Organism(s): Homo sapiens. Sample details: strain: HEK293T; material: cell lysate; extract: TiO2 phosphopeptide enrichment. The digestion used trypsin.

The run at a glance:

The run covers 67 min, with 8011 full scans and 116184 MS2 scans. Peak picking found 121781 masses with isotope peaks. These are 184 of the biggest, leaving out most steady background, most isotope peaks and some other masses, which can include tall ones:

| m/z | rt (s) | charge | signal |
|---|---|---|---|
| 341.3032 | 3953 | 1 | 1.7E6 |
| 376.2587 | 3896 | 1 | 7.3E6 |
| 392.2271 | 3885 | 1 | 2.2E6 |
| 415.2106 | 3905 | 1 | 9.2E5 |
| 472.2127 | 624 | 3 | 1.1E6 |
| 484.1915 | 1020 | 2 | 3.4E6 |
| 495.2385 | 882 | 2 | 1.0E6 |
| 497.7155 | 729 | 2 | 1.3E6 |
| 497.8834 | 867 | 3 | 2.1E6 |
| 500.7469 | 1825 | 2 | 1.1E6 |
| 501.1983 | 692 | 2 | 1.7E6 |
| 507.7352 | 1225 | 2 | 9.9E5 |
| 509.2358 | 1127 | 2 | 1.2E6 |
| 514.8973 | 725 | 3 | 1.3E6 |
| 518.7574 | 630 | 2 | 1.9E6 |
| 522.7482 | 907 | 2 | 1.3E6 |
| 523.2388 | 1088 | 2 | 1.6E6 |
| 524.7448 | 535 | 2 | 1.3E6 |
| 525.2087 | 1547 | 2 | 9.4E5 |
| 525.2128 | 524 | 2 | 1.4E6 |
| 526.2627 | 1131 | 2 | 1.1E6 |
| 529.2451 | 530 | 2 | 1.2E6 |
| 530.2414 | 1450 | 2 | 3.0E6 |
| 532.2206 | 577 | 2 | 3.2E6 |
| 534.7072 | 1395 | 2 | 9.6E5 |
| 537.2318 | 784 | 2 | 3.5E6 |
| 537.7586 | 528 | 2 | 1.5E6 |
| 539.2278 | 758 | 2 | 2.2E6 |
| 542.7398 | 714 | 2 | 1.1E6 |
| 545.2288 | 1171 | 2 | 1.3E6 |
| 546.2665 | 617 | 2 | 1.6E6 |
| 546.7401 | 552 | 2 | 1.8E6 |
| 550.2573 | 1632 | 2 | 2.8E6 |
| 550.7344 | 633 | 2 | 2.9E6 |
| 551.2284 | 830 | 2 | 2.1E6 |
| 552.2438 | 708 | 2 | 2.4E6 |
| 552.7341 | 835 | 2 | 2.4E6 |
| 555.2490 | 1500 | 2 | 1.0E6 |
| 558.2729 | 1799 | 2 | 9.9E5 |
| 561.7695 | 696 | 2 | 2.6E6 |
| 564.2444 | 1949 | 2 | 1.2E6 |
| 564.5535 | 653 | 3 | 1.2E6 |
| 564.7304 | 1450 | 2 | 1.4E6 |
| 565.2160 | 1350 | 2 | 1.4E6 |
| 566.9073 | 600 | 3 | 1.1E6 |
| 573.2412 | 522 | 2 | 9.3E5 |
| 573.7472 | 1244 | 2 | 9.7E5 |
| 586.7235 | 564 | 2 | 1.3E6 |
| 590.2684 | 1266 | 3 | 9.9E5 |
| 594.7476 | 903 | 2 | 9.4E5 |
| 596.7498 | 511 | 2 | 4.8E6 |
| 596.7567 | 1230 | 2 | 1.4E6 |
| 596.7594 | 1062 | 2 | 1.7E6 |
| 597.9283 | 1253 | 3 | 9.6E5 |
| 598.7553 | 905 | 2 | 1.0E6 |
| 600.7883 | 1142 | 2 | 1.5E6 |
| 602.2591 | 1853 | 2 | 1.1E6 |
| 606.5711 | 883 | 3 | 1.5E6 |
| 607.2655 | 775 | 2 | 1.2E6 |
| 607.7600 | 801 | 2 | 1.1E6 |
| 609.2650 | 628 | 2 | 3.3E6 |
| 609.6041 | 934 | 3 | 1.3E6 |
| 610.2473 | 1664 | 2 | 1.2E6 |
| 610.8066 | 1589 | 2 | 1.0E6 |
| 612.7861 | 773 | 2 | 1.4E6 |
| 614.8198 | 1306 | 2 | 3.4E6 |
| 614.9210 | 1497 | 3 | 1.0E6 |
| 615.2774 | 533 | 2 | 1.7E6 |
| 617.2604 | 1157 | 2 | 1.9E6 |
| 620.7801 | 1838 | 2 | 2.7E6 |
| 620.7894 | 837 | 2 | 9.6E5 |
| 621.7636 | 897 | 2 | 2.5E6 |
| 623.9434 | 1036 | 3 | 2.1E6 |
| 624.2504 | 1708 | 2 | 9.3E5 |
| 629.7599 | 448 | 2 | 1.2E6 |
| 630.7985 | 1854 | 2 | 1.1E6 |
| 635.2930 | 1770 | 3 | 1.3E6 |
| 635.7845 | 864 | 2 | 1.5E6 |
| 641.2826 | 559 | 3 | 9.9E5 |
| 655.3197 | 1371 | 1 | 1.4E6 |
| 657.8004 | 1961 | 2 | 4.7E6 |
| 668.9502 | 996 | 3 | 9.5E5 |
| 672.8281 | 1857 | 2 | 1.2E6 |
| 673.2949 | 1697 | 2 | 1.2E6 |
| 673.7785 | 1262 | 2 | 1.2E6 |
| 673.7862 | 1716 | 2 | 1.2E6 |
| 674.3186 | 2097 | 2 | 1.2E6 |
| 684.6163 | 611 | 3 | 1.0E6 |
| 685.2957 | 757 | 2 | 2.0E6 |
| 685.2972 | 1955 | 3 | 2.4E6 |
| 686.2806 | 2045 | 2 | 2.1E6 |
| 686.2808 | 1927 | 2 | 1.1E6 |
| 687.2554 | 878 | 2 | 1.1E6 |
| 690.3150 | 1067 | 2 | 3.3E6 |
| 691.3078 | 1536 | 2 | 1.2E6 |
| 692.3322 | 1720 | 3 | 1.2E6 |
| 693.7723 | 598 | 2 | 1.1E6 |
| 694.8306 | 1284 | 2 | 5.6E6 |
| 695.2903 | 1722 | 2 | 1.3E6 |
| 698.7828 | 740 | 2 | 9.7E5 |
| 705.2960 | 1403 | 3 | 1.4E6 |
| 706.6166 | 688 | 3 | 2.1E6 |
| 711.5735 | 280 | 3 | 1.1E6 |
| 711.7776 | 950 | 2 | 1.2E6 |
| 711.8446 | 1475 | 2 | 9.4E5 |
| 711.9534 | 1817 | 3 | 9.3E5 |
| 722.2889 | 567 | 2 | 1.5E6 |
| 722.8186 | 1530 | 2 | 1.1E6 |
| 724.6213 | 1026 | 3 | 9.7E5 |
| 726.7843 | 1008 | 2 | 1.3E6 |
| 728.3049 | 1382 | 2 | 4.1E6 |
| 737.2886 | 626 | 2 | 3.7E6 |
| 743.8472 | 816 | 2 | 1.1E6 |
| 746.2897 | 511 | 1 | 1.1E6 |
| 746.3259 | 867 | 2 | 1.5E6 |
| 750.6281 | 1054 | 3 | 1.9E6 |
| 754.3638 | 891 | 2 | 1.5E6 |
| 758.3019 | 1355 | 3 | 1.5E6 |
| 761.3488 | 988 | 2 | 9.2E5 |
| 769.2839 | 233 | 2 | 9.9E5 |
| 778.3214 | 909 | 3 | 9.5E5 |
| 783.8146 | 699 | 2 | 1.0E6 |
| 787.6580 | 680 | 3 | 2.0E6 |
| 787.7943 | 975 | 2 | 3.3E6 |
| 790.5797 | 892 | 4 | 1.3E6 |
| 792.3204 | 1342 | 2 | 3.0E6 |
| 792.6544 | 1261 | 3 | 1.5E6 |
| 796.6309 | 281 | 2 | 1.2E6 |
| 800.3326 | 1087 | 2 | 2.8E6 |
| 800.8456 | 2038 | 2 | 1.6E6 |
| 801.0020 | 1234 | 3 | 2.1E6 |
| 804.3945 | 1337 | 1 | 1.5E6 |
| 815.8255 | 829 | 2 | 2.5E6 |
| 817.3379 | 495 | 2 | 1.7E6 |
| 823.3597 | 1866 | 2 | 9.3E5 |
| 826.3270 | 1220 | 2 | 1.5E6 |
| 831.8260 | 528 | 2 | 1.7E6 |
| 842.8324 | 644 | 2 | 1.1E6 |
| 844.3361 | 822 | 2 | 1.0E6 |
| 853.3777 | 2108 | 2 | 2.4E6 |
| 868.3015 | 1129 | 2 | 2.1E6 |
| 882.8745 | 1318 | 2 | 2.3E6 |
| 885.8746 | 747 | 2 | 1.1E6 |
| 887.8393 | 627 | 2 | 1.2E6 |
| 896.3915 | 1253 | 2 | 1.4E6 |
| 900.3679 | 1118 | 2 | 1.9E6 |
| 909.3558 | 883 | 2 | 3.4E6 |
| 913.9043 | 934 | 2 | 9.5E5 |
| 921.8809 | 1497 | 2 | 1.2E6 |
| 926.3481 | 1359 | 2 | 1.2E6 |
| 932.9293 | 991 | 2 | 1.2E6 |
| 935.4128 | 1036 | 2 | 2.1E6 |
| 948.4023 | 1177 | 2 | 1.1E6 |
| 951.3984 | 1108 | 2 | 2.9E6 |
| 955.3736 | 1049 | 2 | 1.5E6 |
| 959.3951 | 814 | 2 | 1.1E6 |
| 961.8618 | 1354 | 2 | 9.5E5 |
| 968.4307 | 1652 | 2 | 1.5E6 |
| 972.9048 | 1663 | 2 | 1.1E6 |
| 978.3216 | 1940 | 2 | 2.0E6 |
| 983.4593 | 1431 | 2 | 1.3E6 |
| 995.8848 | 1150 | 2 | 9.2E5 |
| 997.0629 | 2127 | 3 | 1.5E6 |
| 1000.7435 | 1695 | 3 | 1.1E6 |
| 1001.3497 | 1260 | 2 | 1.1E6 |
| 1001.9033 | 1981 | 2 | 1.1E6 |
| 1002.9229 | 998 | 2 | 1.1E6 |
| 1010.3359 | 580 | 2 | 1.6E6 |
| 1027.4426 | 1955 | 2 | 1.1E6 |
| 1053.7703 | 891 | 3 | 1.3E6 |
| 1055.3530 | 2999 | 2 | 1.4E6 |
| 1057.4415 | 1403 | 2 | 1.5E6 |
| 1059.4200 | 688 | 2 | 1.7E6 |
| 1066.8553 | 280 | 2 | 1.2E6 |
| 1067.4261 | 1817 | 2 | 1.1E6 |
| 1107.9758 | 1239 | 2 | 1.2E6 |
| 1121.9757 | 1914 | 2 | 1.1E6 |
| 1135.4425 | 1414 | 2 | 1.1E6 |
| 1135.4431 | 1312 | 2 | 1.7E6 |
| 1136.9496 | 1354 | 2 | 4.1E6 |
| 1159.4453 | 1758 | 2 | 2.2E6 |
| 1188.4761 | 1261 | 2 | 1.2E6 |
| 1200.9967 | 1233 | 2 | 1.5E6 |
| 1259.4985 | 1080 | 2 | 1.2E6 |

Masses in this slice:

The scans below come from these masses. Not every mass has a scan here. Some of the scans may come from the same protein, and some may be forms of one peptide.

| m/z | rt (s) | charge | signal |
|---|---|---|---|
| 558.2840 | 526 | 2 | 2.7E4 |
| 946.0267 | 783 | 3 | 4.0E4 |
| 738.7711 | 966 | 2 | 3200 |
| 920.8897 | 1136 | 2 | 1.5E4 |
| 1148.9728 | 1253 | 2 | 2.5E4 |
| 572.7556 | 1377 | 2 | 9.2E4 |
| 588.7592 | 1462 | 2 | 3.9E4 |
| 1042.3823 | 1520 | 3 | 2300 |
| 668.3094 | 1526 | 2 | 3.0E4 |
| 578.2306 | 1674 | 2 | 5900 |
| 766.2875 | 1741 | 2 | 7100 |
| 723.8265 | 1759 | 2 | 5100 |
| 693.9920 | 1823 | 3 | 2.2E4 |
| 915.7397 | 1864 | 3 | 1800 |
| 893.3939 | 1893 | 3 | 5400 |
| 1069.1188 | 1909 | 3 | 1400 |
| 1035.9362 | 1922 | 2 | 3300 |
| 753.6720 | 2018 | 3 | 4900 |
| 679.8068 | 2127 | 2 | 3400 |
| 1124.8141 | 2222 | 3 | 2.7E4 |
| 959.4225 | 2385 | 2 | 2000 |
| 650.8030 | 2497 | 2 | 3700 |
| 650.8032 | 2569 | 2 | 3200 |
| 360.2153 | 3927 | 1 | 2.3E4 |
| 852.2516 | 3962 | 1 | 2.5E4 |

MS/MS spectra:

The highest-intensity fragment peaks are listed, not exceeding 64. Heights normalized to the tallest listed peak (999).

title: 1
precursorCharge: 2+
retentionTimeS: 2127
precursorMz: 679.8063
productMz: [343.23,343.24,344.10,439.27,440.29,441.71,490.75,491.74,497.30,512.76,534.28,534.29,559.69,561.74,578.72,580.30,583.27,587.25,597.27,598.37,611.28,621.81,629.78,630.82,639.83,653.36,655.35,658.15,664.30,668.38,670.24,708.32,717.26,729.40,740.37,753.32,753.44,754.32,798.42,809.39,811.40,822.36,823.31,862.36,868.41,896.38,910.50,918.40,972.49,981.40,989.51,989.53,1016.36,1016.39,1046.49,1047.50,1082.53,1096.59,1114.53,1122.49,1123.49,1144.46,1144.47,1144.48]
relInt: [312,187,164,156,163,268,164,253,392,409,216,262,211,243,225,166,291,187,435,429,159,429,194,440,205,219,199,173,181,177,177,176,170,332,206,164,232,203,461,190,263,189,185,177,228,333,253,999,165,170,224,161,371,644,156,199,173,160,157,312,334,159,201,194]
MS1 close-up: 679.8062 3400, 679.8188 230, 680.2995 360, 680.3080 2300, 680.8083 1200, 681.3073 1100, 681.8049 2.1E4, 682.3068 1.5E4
Peaks accounted for: y9 = 1016.39; y10 = 1144.48; b3 = 343.23; b4 = 440.29; b5 = 497.30; b6 = 598.37; b7 = 729.40; b8 = 896.38; b10 = 1122.49; b10^2+ = 561.74; b11^2+ = 597.27; y9-H3PO4 = 918.40; y10-H3PO4 = 1046.49; y11-H3PO4^2+ = 580.30; b8-H3PO4 = 798.42; b10-H3PO4^2+ = 512.76; a8 = 868.41; p-H3PO4^2+ = 630.82; y10-H3PO4 isotope = 1047.50; b10 isotope = 1123.49
Putative IDs: {"TLKPGTMS[Phospho]PEAF": "confident, 99%"}
Source protein: Proto-oncogene tyrosine-protein kinase Src (SRC, P12931)

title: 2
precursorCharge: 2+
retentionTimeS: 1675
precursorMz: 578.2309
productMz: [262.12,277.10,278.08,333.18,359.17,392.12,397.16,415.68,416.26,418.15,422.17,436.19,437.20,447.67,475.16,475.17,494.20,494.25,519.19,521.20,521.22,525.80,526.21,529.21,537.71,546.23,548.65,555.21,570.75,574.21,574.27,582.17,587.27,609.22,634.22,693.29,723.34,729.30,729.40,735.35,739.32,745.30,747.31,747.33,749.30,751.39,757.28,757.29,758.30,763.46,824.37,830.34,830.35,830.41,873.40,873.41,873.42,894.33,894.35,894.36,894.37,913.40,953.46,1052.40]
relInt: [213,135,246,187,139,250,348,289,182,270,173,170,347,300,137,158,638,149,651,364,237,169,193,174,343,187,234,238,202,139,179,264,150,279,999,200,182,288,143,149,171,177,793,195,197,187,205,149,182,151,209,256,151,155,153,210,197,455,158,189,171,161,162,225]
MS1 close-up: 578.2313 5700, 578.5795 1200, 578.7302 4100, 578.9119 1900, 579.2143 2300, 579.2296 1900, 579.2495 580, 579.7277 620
Peaks accounted for: y2 = 418.15; y3 = 519.19; y4 = 634.22; y5 = 747.31; y6 = 894.35; y6^2+ = 447.67; y7^2+ = 521.20; b2 = 262.12; y5-H2O = 729.30; y6-CH4SO = 830.34; b3-NH3 = 392.12
Putative IDs: {"NFM[Oxidation]IDTY[Phospho]R": "confident, 99%"}
Source protein: SWI/SNF complex subunit SMARCC1 (SMARCC1, Q92922) (or a close relative)

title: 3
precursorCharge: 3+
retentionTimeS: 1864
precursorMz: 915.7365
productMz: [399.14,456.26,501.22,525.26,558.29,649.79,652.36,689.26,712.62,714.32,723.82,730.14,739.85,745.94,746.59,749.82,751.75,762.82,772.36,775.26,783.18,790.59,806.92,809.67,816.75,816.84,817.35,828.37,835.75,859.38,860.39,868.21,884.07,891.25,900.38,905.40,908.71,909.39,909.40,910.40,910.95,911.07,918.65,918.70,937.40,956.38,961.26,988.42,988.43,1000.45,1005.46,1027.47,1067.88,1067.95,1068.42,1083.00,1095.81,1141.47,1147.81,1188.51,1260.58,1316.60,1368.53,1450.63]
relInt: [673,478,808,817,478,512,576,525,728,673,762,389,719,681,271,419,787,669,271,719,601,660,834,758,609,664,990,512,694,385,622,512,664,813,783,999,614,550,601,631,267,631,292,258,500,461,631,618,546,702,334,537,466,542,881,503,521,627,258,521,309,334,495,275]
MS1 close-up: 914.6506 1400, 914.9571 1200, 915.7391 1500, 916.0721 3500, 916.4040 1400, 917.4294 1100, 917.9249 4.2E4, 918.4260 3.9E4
Peaks accounted for: y6 = 714.32; y10 = 1000.45; b6 = 558.29; b12^2+ = 649.79; b15^2+ = 816.84; b18^2+ = 937.40; b17-NH3^2+ = 900.38; b15^2+ isotope = 817.35
Putative IDs: {"ASGKVDPTY[Phospho]GLESSC[Carbamidomethyl]IAGTGPDEPEK": "possible, 60%", "anything else": "possible, 40%"}
Source protein: SWI/SNF complex subunit SMARCC1 (SMARCC1, Q92922), if the peptide is right

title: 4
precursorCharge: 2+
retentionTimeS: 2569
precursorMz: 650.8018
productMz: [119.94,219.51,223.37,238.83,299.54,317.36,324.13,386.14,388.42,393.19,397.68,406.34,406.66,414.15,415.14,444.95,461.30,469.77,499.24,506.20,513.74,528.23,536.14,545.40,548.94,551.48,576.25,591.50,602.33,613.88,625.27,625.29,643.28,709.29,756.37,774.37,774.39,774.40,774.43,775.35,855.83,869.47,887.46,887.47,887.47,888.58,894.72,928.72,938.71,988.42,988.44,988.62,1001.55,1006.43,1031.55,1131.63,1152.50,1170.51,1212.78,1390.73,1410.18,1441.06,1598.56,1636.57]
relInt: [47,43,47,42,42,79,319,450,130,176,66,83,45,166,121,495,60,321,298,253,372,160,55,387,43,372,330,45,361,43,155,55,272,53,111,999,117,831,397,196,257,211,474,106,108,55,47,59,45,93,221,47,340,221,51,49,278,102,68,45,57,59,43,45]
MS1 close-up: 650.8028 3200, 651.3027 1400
Peaks accounted for: y7 = 774.37; y8 = 887.47; b3 = 414.15; b9 = 1006.43; y7-H2O = 756.37; b9-H2O = 988.42; b10-H2O^2+ = 576.25; a3 = 386.14; int(PSHA) = 393.19; int(PSHASY) = 643.28
Putative IDs: {"Y[Phospho]GLLPSHASYL": "probable, 90%"}
Source protein: Threonylcarbamoyl-AMP synthase (YRDC, Q86U90)

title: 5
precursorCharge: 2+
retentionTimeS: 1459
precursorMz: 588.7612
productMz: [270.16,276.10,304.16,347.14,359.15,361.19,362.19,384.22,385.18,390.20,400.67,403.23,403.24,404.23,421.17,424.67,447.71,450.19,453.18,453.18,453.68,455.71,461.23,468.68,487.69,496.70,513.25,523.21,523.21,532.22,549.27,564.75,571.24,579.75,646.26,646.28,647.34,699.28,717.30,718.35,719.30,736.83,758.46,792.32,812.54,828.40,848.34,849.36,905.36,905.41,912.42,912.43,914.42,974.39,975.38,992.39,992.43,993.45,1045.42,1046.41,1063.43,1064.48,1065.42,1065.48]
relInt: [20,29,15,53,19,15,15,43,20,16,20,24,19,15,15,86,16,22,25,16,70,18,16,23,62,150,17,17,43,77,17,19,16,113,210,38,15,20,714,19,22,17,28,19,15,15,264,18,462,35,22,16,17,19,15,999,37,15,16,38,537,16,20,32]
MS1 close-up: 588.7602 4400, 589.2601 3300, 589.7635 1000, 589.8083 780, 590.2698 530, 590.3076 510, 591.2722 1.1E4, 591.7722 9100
Peaks accounted for: y2 = 304.16; y3 = 403.23; y4 = 646.26; y5 = 717.30; y5^2+ = 359.15; y6 = 848.34; y6^2+ = 424.67; y7 = 905.36; y7^2+ = 453.18; y8 = 992.39; y8^2+ = 496.70; y9 = 1063.43; y9^2+ = 532.22; y5-H2O = 699.28; y8-H2O = 974.39; y8-H2O^2+ = 487.69; y9-H2O = 1045.42; y9-NH3 = 1046.41; y9-H2O^2+ = 523.21; b6-H2O = 513.25; p-H2O^2+ = 579.75; int(SGM) = 276.10; int(ASGM) = 347.14
Putative IDs: {"IASGMAY[Phospho]VER": "confident, 99%"}
Source protein: Proto-oncogene tyrosine-protein kinase Src (SRC, P12931)

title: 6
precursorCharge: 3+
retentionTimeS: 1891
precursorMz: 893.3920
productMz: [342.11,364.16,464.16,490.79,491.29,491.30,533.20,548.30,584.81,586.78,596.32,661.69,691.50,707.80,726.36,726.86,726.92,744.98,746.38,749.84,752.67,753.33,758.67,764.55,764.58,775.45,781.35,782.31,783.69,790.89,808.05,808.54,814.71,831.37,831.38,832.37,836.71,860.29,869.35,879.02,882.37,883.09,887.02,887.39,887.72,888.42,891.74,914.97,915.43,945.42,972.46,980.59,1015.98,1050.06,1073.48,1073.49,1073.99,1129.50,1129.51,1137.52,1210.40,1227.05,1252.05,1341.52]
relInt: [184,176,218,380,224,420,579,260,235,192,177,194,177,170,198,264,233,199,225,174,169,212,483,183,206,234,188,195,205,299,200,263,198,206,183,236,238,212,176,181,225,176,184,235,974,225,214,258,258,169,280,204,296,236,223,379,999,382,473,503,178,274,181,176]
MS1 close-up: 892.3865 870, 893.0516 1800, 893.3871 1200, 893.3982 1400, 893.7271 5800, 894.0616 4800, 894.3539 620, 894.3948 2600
Peaks accounted for: y8 = 980.59; y8^2+ = 490.79; y9^2+ = 548.30; y11^2+ = 726.36; y12^2+ = 790.89; y15^2+ = 972.46; y16^2+ = 1015.98; y17^2+ = 1073.48; y18^2+ = 1137.52; y20^3+ = 831.37; b5 = 533.20; b11-NH3 = 1210.40; p-H2O^3+ = 887.39; p-NH3^3+ = 887.72; y8^2+ isotope = 491.30; y11^2+ isotope = 726.86
Putative IDs: {"DASMQDSDTFEIY[Phospho]DPRNPVNKR": "probable, 90%"}
Source protein: Spliceosome-associated protein CWC27 homolog (CWC27, Q6UX04)

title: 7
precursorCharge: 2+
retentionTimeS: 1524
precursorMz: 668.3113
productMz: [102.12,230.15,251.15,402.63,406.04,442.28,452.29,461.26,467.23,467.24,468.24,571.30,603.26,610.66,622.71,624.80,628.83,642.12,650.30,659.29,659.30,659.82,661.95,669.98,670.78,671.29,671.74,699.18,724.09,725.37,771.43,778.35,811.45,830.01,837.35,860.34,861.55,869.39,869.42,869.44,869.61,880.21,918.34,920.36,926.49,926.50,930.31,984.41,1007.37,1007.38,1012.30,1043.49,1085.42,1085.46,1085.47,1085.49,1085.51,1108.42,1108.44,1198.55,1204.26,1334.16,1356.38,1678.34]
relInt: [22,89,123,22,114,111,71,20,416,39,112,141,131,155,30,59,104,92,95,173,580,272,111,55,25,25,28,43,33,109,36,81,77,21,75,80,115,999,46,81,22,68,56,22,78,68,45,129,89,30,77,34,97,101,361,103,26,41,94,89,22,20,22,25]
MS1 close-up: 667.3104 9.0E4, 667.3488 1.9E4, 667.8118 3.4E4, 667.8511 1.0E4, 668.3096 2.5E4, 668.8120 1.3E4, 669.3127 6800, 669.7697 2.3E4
Peaks accounted for: y4 = 442.28; y7 = 869.39; y8 = 984.41; y9 = 1085.47; y10 = 1198.55; b2 = 251.15; b4 = 467.23; p-H2O^2+ = 659.30
Putative IDs: {"HLTDPSY[Phospho]GIPR": "confident, 98%"}
Source protein: DNA-directed RNA polymerase I subunit RPA2 (POLR1B, Q9H9Y6)

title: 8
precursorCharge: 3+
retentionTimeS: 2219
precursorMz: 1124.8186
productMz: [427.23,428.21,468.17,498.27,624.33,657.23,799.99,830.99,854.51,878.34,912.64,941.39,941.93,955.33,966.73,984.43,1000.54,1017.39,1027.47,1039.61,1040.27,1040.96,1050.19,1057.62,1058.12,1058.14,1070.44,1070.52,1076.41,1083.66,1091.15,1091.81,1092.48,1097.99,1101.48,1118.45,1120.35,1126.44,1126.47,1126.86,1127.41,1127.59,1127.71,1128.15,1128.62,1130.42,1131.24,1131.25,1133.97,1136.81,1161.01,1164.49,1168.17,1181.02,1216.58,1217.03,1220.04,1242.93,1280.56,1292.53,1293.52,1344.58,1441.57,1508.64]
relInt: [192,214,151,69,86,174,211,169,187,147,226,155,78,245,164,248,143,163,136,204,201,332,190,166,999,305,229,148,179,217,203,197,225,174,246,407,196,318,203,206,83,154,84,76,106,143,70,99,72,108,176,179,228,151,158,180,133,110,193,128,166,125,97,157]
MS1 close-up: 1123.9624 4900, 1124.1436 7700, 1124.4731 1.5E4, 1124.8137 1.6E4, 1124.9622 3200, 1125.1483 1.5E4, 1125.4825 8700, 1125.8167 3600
Peaks accounted for: y8 = 1017.39; y9 = 1164.49; y10 = 1292.53; y21^2+ = 1181.02; y23^2+ = 1280.56; y29^3+ = 1058.12; b9 = 941.39; b20^2+ = 984.43; b21^2+ = 1040.96
Putative IDs: {"AEPEAGEEQAGDDRDSGGPVLQFDY[Phospho]EAVANR": "possible, 60%", "anything else": "possible, 40%"}
Source protein: Ribosomal RNA processing protein 1 homolog A (RRP1, P56182), if the peptide is right

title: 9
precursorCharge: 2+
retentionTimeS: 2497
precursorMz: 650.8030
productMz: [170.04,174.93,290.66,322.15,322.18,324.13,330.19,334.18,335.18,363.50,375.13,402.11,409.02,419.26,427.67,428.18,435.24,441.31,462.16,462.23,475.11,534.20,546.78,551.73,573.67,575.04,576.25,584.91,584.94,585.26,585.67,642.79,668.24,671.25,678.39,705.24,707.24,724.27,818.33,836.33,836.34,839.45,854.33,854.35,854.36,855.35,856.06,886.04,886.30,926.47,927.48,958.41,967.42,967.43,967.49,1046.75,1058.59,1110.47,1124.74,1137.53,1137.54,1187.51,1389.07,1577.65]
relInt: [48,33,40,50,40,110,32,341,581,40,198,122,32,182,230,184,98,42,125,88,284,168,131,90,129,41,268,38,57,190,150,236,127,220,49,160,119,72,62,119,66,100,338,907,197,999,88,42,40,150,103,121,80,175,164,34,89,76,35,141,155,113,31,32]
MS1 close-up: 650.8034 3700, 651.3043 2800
Peaks accounted for: y2 = 375.13; y3 = 462.16; y7 = 854.35; y8 = 967.43; y10 = 1137.54; b3 = 334.18; b8 = 839.45; b9 = 926.47; b10^2+ = 585.26; y7-H2O = 836.34; b10-H2O^2+ = 576.25; int(ASY[Phospho]) = 402.11; int(LPSH) = 435.24
Putative IDs: {"YGLLPSHASY[Phospho]L": "confident, 99%"}
Source protein: Threonylcarbamoyl-AMP synthase (YRDC, Q86U90)

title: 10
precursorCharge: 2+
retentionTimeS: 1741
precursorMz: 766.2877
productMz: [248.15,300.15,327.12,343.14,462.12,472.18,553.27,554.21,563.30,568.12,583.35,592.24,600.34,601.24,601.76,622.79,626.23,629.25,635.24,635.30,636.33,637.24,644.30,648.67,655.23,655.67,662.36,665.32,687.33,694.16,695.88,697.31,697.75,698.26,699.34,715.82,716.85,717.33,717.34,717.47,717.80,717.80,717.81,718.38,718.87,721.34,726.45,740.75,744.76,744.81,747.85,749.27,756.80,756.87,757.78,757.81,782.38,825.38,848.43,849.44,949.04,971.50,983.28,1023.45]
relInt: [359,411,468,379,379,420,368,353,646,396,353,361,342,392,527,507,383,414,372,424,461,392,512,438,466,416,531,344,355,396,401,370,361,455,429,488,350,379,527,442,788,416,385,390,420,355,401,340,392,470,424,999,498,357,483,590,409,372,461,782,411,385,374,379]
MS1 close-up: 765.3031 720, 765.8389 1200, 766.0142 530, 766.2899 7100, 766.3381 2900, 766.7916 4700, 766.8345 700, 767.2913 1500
Peaks accounted for: y5 = 665.32; y9^2+ = 697.75; b2-H2O = 248.15; p-NH3^2+ = 757.78; y9^2+ isotope = 698.26
Putative IDs: {"HKDY[Phospho]Y[Phospho]DDLFR": "possible, 60%", "anything else": "possible, 40%"}
Source protein: Zinc finger protein Rlf (RLF, Q13129), if the peptide is right

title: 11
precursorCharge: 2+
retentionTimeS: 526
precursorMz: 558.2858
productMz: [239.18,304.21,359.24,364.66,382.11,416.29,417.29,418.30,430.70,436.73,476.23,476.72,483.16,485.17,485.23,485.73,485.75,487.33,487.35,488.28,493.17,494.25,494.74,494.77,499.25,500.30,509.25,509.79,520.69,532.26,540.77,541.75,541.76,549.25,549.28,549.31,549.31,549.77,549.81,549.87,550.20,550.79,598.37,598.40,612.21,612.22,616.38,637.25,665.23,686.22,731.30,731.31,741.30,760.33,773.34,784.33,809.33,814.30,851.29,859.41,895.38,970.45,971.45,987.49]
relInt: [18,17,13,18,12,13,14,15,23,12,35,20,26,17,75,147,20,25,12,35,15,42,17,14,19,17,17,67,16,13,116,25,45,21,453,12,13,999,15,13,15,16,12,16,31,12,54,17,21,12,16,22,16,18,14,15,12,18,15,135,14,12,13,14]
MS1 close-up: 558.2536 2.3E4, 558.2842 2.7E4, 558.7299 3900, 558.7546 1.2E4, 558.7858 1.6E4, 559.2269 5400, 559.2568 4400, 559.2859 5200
Peaks accounted for: y3 = 416.29; y4 = 487.33; y5 = 616.38; y6 = 859.41; y7 = 987.49; y7^2+ = 494.25; b7^2+ = 485.23; y5-H2O = 598.37; y7-NH3^2+ = 485.75; b3-NH3 = 483.16; b4-NH3 = 612.21; b7-H2O^2+ = 476.23; b7-NH3^2+ = 476.72; p-H2O^2+ = 549.28; p-NH3^2+ = 549.77
Putative IDs: {"QKY[Phospho]EALRK": "confident, 99%"}
Source protein: Spliceosome-associated protein CWC27 homolog (CWC27, Q6UX04)

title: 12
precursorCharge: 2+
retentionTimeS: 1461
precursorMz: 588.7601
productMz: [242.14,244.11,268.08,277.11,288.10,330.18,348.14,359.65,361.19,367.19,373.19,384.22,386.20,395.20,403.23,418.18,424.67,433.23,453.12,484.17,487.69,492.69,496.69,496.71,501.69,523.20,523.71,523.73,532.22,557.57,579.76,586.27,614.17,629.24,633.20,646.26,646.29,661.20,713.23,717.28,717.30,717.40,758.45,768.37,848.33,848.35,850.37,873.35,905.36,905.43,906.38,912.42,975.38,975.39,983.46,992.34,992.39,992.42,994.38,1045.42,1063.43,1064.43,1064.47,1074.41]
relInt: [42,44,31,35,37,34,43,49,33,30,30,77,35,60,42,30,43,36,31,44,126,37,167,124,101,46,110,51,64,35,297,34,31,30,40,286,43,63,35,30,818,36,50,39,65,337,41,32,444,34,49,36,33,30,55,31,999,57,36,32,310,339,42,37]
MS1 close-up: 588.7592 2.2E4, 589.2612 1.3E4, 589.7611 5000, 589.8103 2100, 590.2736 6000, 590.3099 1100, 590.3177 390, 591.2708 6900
The same precursor as scan 5 and at about the same time. The peaks in common include that scan's y5, y6, y6^2+, y7, y8, y8^2+, y9 and y9^2+.
Peaks accounted for: y3 = 403.23; y4 = 646.26; y5 = 717.30; y6 = 848.35; y6^2+ = 424.67; y7 = 905.36; y8 = 992.39; y8^2+ = 496.69; y9 = 1063.43; y9^2+ = 532.22; b8 = 873.35; y3-NH3 = 386.20; y4-NH3 = 629.24; y8-NH3 = 975.38; y8-H2O^2+ = 487.69; y9-H2O = 1045.42; y9-NH3^2+ = 523.71; p-H2O^2+ = 579.76; y9 isotope = 1064.43
Putative IDs: {"IASGMAY[Phospho]VER": "confident, 99%"}
Source protein: Proto-oncogene tyrosine-protein kinase Src (SRC, P12931)

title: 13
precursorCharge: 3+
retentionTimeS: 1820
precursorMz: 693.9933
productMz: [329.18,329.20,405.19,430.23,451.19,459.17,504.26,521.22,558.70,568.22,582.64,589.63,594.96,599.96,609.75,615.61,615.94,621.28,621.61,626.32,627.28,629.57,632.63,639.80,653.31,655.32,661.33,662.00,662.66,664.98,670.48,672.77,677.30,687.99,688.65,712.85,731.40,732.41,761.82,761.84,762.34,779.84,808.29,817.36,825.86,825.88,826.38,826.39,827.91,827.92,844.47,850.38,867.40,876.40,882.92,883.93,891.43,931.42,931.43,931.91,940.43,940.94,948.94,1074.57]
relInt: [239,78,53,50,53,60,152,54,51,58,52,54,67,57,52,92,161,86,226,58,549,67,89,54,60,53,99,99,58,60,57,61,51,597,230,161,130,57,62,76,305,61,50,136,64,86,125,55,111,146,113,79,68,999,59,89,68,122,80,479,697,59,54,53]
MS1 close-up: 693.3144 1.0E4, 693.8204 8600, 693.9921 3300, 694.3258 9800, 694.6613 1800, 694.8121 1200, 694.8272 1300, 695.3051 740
Peaks accounted for: y3 = 405.19; y4 = 504.26; y6 = 731.40; y7 = 844.47; y9 = 1074.57; y13^2+ = 761.84; y14^2+ = 825.88; y15^2+ = 876.40; y16^2+ = 940.43; y16^3+ = 627.28; y17^3+ = 664.98; b3 = 329.18; b4 = 430.23; b10^2+ = 568.22; y13-H3PO4^2+ = 712.85; y14-NH3^2+ = 817.36; y15-H2O^2+ = 867.40; y16-H3PO4^2+ = 891.43; y16-H2O^2+ = 931.42; y16-NH3^2+ = 931.91; b11-H2O^2+ = 609.75; b14-H2O^2+ = 779.84; p-H3PO4^3+ = 661.33; p-H2O^3+ = 687.99; y14^2+ isotope = 826.38
Putative IDs: {"SLQTQGS[Phospho]SHETLNIVEEK": "possible, 50%", "SLQTQGSS[Phospho]HETLNIVEEK": "possible, 45%"}
The fragments leave the site open.
Source protein: Band 4.1-like protein 2 (EPB41L2, O43491)

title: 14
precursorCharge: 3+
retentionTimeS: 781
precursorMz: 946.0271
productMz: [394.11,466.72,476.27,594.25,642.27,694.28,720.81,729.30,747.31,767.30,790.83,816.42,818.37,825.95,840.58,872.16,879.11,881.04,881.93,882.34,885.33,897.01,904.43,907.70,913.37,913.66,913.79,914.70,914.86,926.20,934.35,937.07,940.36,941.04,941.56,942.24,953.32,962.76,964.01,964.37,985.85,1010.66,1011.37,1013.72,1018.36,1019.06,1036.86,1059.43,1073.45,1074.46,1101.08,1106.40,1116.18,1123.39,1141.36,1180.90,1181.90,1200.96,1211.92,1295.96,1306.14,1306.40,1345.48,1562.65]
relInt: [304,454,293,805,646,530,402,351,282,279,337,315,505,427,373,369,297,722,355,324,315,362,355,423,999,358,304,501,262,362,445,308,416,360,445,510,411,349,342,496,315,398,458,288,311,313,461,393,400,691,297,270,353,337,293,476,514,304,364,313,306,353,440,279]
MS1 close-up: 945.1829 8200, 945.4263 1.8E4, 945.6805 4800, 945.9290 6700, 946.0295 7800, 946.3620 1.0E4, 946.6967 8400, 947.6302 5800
Peaks accounted for: y4 = 476.27; y8^2+ = 466.72; b19^2+ = 1123.39; b20^2+ = 1180.90; b22^2+ = 1295.96; b23^2+ = 1345.48; p-H3PO4^3+ = 913.37; p-NH3^3+ = 940.36
Putative IDs: {"NDRDQHTDSTQSANS[Phospho]S[Phospho]PDEDTEVK": "unlikely, 35%", "NDRDQHTDSTQS[Phospho]ANSS[Phospho]PDEDTEVK": "unlikely, 10%", "NDRDQHTDSTQS[Phospho]ANS[Phospho]SPDEDTEVK": "unlikely, 5%", "anything else": "possible, 50%"}
The fragments leave the site open.
Source protein: Histone-lysine N-methyltransferase 2A (KMT2A, Q03164), if the peptide is right

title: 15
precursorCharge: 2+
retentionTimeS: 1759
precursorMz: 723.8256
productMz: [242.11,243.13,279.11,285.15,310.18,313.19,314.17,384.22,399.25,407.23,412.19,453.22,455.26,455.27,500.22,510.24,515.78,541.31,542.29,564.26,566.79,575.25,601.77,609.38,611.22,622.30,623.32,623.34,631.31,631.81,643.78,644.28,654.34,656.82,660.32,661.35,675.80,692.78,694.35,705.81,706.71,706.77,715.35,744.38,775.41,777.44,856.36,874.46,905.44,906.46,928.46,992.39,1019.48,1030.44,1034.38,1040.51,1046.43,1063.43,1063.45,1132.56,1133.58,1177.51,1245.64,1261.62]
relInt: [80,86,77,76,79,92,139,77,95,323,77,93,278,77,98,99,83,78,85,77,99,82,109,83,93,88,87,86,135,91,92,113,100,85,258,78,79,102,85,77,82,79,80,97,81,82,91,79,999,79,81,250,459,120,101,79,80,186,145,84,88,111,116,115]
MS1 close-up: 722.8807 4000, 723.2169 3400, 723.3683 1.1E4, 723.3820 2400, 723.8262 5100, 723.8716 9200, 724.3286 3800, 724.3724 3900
Peaks accounted for: y8 = 992.39; y9 = 1063.43; b4 = 384.22; b5 = 455.26; b6 = 542.29; y11-H2O^2+ = 643.78; y11-NH3^2+ = 644.28
Putative IDs: {"AAQIASGMAY[Phospho]VER": "possible, 45%", "anything else": "possible, 55%"}
Source protein: Proto-oncogene tyrosine-protein kinase Src (SRC, P12931), if the peptide is right

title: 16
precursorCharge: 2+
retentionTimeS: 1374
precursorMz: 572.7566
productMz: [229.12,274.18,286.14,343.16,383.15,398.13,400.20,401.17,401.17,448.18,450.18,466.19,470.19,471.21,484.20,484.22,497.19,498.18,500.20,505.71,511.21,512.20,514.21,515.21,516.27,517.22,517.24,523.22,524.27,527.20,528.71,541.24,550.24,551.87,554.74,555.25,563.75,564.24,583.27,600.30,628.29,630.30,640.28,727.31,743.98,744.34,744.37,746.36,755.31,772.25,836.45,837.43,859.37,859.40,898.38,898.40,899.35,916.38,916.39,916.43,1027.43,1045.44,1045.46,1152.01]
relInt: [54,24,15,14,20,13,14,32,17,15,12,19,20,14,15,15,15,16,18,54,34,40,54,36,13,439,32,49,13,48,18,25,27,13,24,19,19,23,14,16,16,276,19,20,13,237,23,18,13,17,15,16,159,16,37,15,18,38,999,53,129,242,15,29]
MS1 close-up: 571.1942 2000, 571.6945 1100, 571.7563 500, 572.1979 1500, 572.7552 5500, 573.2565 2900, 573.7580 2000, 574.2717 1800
Peaks accounted for: y2 = 274.18; y3 = 517.22; y4 = 630.30; y5 = 744.34; y6 = 859.37; y7 = 916.39; y8 = 1045.44; y8^2+ = 523.22; b2 = 229.12; b3 = 286.14; b4 = 401.17; b5 = 515.21; b6 = 628.29; y3-NH3 = 500.20; y5-NH3 = 727.31; y7-H2O = 898.38; y7-NH3 = 899.35; y8-H2O = 1027.43; y8-H2O^2+ = 514.21; b4-H2O = 383.15; b5-H2O = 497.19; b5-NH3 = 498.18; p-H2O^2+ = 563.75; p-NH3^2+ = 564.24; int(DNI) = 343.16
Putative IDs: {"VEGDNIY[Phospho]VR": "confident, 99%"}
Source protein: Band 4.1-like protein 2 (EPB41L2, O43491)

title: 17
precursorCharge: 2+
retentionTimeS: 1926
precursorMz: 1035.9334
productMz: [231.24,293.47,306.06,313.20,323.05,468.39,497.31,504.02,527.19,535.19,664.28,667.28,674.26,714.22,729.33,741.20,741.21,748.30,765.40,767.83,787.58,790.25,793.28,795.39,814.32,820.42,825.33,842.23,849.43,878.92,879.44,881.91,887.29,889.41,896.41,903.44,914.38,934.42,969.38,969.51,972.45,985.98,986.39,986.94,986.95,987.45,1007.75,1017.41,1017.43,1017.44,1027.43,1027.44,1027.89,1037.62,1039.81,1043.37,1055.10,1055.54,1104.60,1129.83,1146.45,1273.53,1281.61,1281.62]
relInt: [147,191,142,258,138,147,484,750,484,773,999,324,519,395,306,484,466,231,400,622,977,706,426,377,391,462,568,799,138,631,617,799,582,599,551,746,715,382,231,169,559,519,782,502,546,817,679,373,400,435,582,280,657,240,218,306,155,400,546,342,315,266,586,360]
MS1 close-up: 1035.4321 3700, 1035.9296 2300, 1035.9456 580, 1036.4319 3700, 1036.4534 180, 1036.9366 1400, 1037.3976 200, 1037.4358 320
Peaks accounted for: y8 = 1055.54; y10 = 1281.62; b6 = 790.25; b7 = 887.29; p-H3PO4^2+ = 986.94; p-NH3^2+ = 1027.43
Putative IDs: {"NFMES[Phospho]TPEPRPNEWEK": "unlikely, 30%", "NFMEST[Phospho]PEPRPNEWEK": "unlikely, 25%", "anything else": "possible, 45%"}
The fragments leave the site open.
Source protein: Band 4.1-like protein 2 (EPB41L2, O43491), if the peptide is right

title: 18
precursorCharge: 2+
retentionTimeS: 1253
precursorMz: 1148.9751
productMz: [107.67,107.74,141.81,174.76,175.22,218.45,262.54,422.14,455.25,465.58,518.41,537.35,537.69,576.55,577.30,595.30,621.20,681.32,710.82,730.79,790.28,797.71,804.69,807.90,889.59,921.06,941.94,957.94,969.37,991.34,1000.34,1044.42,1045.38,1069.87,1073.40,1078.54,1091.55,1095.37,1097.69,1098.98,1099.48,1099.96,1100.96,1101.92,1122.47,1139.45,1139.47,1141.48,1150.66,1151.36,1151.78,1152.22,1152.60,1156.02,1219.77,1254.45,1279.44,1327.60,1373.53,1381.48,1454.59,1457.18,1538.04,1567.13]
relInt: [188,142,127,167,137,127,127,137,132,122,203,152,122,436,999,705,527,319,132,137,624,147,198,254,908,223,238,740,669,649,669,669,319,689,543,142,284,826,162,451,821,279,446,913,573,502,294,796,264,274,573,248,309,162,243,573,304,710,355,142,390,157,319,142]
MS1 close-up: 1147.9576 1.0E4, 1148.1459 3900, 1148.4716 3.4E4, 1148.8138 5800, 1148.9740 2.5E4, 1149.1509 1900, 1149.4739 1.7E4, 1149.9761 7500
Peaks accounted for: -
Putative IDs: unknown

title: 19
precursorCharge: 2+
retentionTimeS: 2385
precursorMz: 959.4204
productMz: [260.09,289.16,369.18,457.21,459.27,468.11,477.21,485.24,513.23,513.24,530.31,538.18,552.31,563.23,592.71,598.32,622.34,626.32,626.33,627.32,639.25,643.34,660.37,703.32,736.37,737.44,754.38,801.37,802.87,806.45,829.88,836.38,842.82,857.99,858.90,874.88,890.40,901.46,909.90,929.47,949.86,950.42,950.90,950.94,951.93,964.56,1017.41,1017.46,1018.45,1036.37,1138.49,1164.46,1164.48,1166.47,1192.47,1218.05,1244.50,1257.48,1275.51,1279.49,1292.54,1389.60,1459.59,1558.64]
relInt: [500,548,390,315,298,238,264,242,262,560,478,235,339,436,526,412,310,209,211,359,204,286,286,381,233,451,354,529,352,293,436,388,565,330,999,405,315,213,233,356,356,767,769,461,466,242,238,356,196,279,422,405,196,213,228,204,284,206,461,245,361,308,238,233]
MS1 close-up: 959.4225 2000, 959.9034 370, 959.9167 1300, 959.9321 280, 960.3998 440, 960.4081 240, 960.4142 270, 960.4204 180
Peaks accounted for: y2 = 289.16; y4 = 459.27; y5 = 530.31; y8 = 1017.41; y9 = 1164.48; y10 = 1292.54; y11^2+ = 703.32; y13^2+ = 801.37; y14^2+ = 829.88; b3 = 260.09; b6 = 513.23; b7 = 626.32; b8 = 754.38; b9 = 901.46; b13 = 1459.59; b14 = 1558.64; y10-NH3 = 1275.51; b8-H2O = 736.37; a6 = 485.24; p-H2O^2+ = 950.42; p-NH3^2+ = 950.90
Putative IDs: {"DSGGPVLQFDY[Phospho]EAVANR": "confident, 99%"}
Source protein: Ribosomal RNA processing protein 1 homolog A (RRP1, P56182)

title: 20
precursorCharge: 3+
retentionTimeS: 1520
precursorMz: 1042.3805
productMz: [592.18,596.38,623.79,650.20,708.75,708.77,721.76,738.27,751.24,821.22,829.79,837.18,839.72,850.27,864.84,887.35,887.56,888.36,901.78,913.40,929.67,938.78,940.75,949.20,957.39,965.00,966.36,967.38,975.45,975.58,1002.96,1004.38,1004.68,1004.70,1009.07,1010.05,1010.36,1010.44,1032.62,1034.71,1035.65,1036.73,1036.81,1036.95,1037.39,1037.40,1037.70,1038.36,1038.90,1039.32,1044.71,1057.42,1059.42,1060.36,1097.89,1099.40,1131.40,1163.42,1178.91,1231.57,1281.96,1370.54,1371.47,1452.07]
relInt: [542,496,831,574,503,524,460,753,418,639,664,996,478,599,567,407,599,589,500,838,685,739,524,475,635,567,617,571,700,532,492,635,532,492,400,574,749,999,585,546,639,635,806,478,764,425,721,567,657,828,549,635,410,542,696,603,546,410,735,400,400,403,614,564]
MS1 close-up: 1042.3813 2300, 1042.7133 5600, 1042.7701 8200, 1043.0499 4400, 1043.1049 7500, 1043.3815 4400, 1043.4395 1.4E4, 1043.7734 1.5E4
Peaks accounted for: -
Putative IDs: not identified

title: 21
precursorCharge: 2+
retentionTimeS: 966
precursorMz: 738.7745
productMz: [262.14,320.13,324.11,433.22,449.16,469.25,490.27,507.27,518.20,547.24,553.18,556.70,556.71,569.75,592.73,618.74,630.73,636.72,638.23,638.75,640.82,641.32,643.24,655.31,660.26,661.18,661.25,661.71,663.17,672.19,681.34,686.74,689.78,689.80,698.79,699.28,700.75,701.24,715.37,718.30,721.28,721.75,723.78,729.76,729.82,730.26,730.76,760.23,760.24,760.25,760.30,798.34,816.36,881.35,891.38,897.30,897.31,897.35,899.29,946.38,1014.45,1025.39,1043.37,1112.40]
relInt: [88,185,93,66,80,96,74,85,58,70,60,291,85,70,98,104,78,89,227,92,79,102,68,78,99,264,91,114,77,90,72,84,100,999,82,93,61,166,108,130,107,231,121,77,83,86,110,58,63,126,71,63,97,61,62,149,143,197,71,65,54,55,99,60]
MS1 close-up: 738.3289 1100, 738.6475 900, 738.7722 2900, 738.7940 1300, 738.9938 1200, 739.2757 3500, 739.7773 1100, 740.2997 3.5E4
Peaks accounted for: y3 = 661.18; y4 = 760.24; y5 = 897.30; y5^2+ = 449.16; y7 = 1112.40; y7^2+ = 556.70; y8^2+ = 638.23; b7 = 816.36; y9-NH3^2+ = 686.74; b6-H2O = 699.28; b7-H2O = 798.34; p-H3PO4^2+ = 689.78; p-H2O^2+ = 729.76; p-NH3^2+ = 730.26; p-NH3^2+ isotope = 730.76
Putative IDs: {"SNYSQHVY[Phospho]Y[Phospho]R": "confident, 99%"}
Source protein: Zinc finger protein Rlf (RLF, Q13129)

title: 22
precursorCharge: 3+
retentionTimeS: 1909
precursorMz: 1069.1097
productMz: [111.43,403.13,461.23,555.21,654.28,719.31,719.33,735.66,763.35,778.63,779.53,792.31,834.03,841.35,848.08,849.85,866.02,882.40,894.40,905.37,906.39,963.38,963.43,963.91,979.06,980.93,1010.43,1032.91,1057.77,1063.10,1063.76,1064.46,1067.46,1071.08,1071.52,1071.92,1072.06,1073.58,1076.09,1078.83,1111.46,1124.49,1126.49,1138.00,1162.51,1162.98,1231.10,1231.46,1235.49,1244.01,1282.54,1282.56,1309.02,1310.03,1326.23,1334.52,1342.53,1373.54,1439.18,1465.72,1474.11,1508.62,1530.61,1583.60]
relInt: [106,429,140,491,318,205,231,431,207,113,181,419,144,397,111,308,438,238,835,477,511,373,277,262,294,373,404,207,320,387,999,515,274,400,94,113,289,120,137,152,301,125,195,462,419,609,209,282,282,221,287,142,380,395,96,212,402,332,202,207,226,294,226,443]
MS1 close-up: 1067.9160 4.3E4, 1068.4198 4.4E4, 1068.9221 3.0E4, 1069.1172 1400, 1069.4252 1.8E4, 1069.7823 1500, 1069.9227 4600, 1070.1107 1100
Peaks accounted for: y4 = 461.23; y6 = 719.31; y7 = 882.40; y9 = 1067.46; y10 = 1124.49; y12 = 1282.56; y18^2+ = 980.93; y22^2+ = 1138.00; b15^2+ = 841.35; b16^2+ = 905.37; b23^2+ = 1244.01; b19-NH3^2+ = 1032.91; b23-NH3^2+ = 1235.49; p-H2O^3+ = 1063.10
Putative IDs: {"YC[Carbamidomethyl]GHLY[Phospho]GLGSGSSYVQNGTGNAYEEEANK": "likely, 70%", "YC[Carbamidomethyl]GHLYGLGSGSSY[Phospho]VQNGTGNAYEEEANK": "unlikely, 15%"}
The fragments leave the site open.
Source protein: CCR4-NOT transcription complex subunit 7 (CNOT7, Q9UIV1)

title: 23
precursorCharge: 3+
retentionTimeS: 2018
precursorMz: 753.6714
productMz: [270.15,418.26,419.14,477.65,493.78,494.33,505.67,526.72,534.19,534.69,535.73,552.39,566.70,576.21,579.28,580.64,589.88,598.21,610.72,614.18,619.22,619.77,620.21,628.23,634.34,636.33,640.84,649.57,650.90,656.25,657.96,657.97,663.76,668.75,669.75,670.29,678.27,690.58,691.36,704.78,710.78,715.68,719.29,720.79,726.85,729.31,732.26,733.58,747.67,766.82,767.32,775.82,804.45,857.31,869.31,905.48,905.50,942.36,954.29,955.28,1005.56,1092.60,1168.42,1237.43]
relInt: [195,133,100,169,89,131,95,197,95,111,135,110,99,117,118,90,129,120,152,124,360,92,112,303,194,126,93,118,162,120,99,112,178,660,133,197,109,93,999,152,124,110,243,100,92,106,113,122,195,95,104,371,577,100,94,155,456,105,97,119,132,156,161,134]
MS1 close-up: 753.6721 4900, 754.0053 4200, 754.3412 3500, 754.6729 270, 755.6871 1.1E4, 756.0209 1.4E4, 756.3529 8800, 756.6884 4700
Peaks accounted for: y4 = 418.26; y6 = 634.34; y7 = 691.36; y8 = 804.45; y9 = 905.50; b9 = 954.29; b9^2+ = 477.65; b10^2+ = 534.19; b11 = 1168.42; b12^2+ = 628.23; y10-H2O^2+ = 493.78; b11-H3PO4^2+ = 535.73; b12-H2O = 1237.43; b12-H2O^2+ = 619.22; b13-H2O^2+ = 668.75; b14-H2O^2+ = 719.29; b15-H2O^2+ = 775.82; p-H2O^3+ = 747.67; b10^2+ isotope = 534.69
Putative IDs: {"S[Phospho]SSHDSGTDITSVTLGDTTAVK": "unlikely, 25%", "SSSHDS[Phospho]GTDITSVTLGDTTAVK": "unlikely, 25%", "SSS[Phospho]HDSGTDITSVTLGDTTAVK": "unlikely, 20%", "SS[Phospho]SHDSGTDITSVTLGDTTAVK": "unlikely, 20%", "anything else": "unlikely, 10%"}
The fragments leave the site open.
Source protein: Histone-lysine N-methyltransferase 2A (KMT2A, Q03164)

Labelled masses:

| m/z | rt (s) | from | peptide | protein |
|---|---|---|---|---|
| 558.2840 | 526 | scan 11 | QKY[Phospho]EALRK | CWC27 |
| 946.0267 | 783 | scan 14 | NDRDQHTDSTQSANS[Phospho]S[Phospho]PDEDTEVK (only a guess) | KMT2A, if the peptide is right |
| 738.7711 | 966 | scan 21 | SNYSQHVY[Phospho]Y[Phospho]R | RLF |
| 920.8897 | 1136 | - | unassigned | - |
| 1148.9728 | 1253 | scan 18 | unassigned | - |
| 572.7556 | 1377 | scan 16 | VEGDNIY[Phospho]VR | EPB41L2 |
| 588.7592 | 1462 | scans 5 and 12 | IASGMAY[Phospho]VER | SRC |
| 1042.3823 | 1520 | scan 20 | unassigned | - |
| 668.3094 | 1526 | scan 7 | HLTDPSY[Phospho]GIPR | POLR1B |
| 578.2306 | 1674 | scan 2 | NFM[Oxidation]IDTY[Phospho]R | SMARCC1 (or a close relative) |
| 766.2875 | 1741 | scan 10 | HKDY[Phospho]Y[Phospho]DDLFR (uncertain) | RLF, if the peptide is right |
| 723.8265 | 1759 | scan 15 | AAQIASGMAY[Phospho]VER (only a guess) | SRC, if the peptide is right |
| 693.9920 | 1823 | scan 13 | SLQTQGS[Phospho]SHETLNIVEEK (site uncertain) | EPB41L2 |
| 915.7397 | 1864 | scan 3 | ASGKVDPTY[Phospho]GLESSC[Carbamidomethyl]IAGTGPDEPEK (uncertain) | SMARCC1, if the peptide is right |
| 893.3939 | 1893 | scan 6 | DASMQDSDTFEIY[Phospho]DPRNPVNKR | CWC27 |
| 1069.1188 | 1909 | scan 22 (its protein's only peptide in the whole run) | YC[Carbamidomethyl]GHLY[Phospho]GLGSGSSYVQNGTGNAYEEEANK (site uncertain) | CNOT7 (rests on one peptide) |
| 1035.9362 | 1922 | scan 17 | NFMES[Phospho]TPEPRPNEWEK (only a guess) | EPB41L2, if the peptide is right |
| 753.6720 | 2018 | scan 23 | S[Phospho]SSHDSGTDITSVTLGDTTAVK (site uncertain) | KMT2A |
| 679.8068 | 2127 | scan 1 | TLKPGTMS[Phospho]PEAF | SRC |
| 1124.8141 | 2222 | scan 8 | AEPEAGEEQAGDDRDSGGPVLQFDY[Phospho]EAVANR (uncertain) | RRP1, if the peptide is right |
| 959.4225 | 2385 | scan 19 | DSGGPVLQFDY[Phospho]EAVANR | RRP1 |
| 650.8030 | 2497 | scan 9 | YGLLPSHASY[Phospho]L | YRDC |
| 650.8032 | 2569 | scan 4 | Y[Phospho]GLLPSHASYL | YRDC |
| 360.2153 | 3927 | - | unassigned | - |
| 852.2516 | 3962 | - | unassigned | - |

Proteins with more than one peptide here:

- Scans 1, 5 and 12: 2 peptides of Proto-oncogene tyrosine-protein kinase Src (SRC, P12931). These scans cover residues 299-310 and 373-382 of its 536 residues. Scan 15 may belong here too.
- Scans 6 and 11: 2 peptides of Spliceosome-associated protein CWC27 homolog (CWC27, Q6UX04). These scans cover residues 365-372 and 435-456 of its 472 residues.
- Scans 13 and 16: 2 peptides of Band 4.1-like protein 2 (EPB41L2, O43491). These scans cover residues 617-625 and 676-693 of its 1005 residues. Scan 17 may belong here too.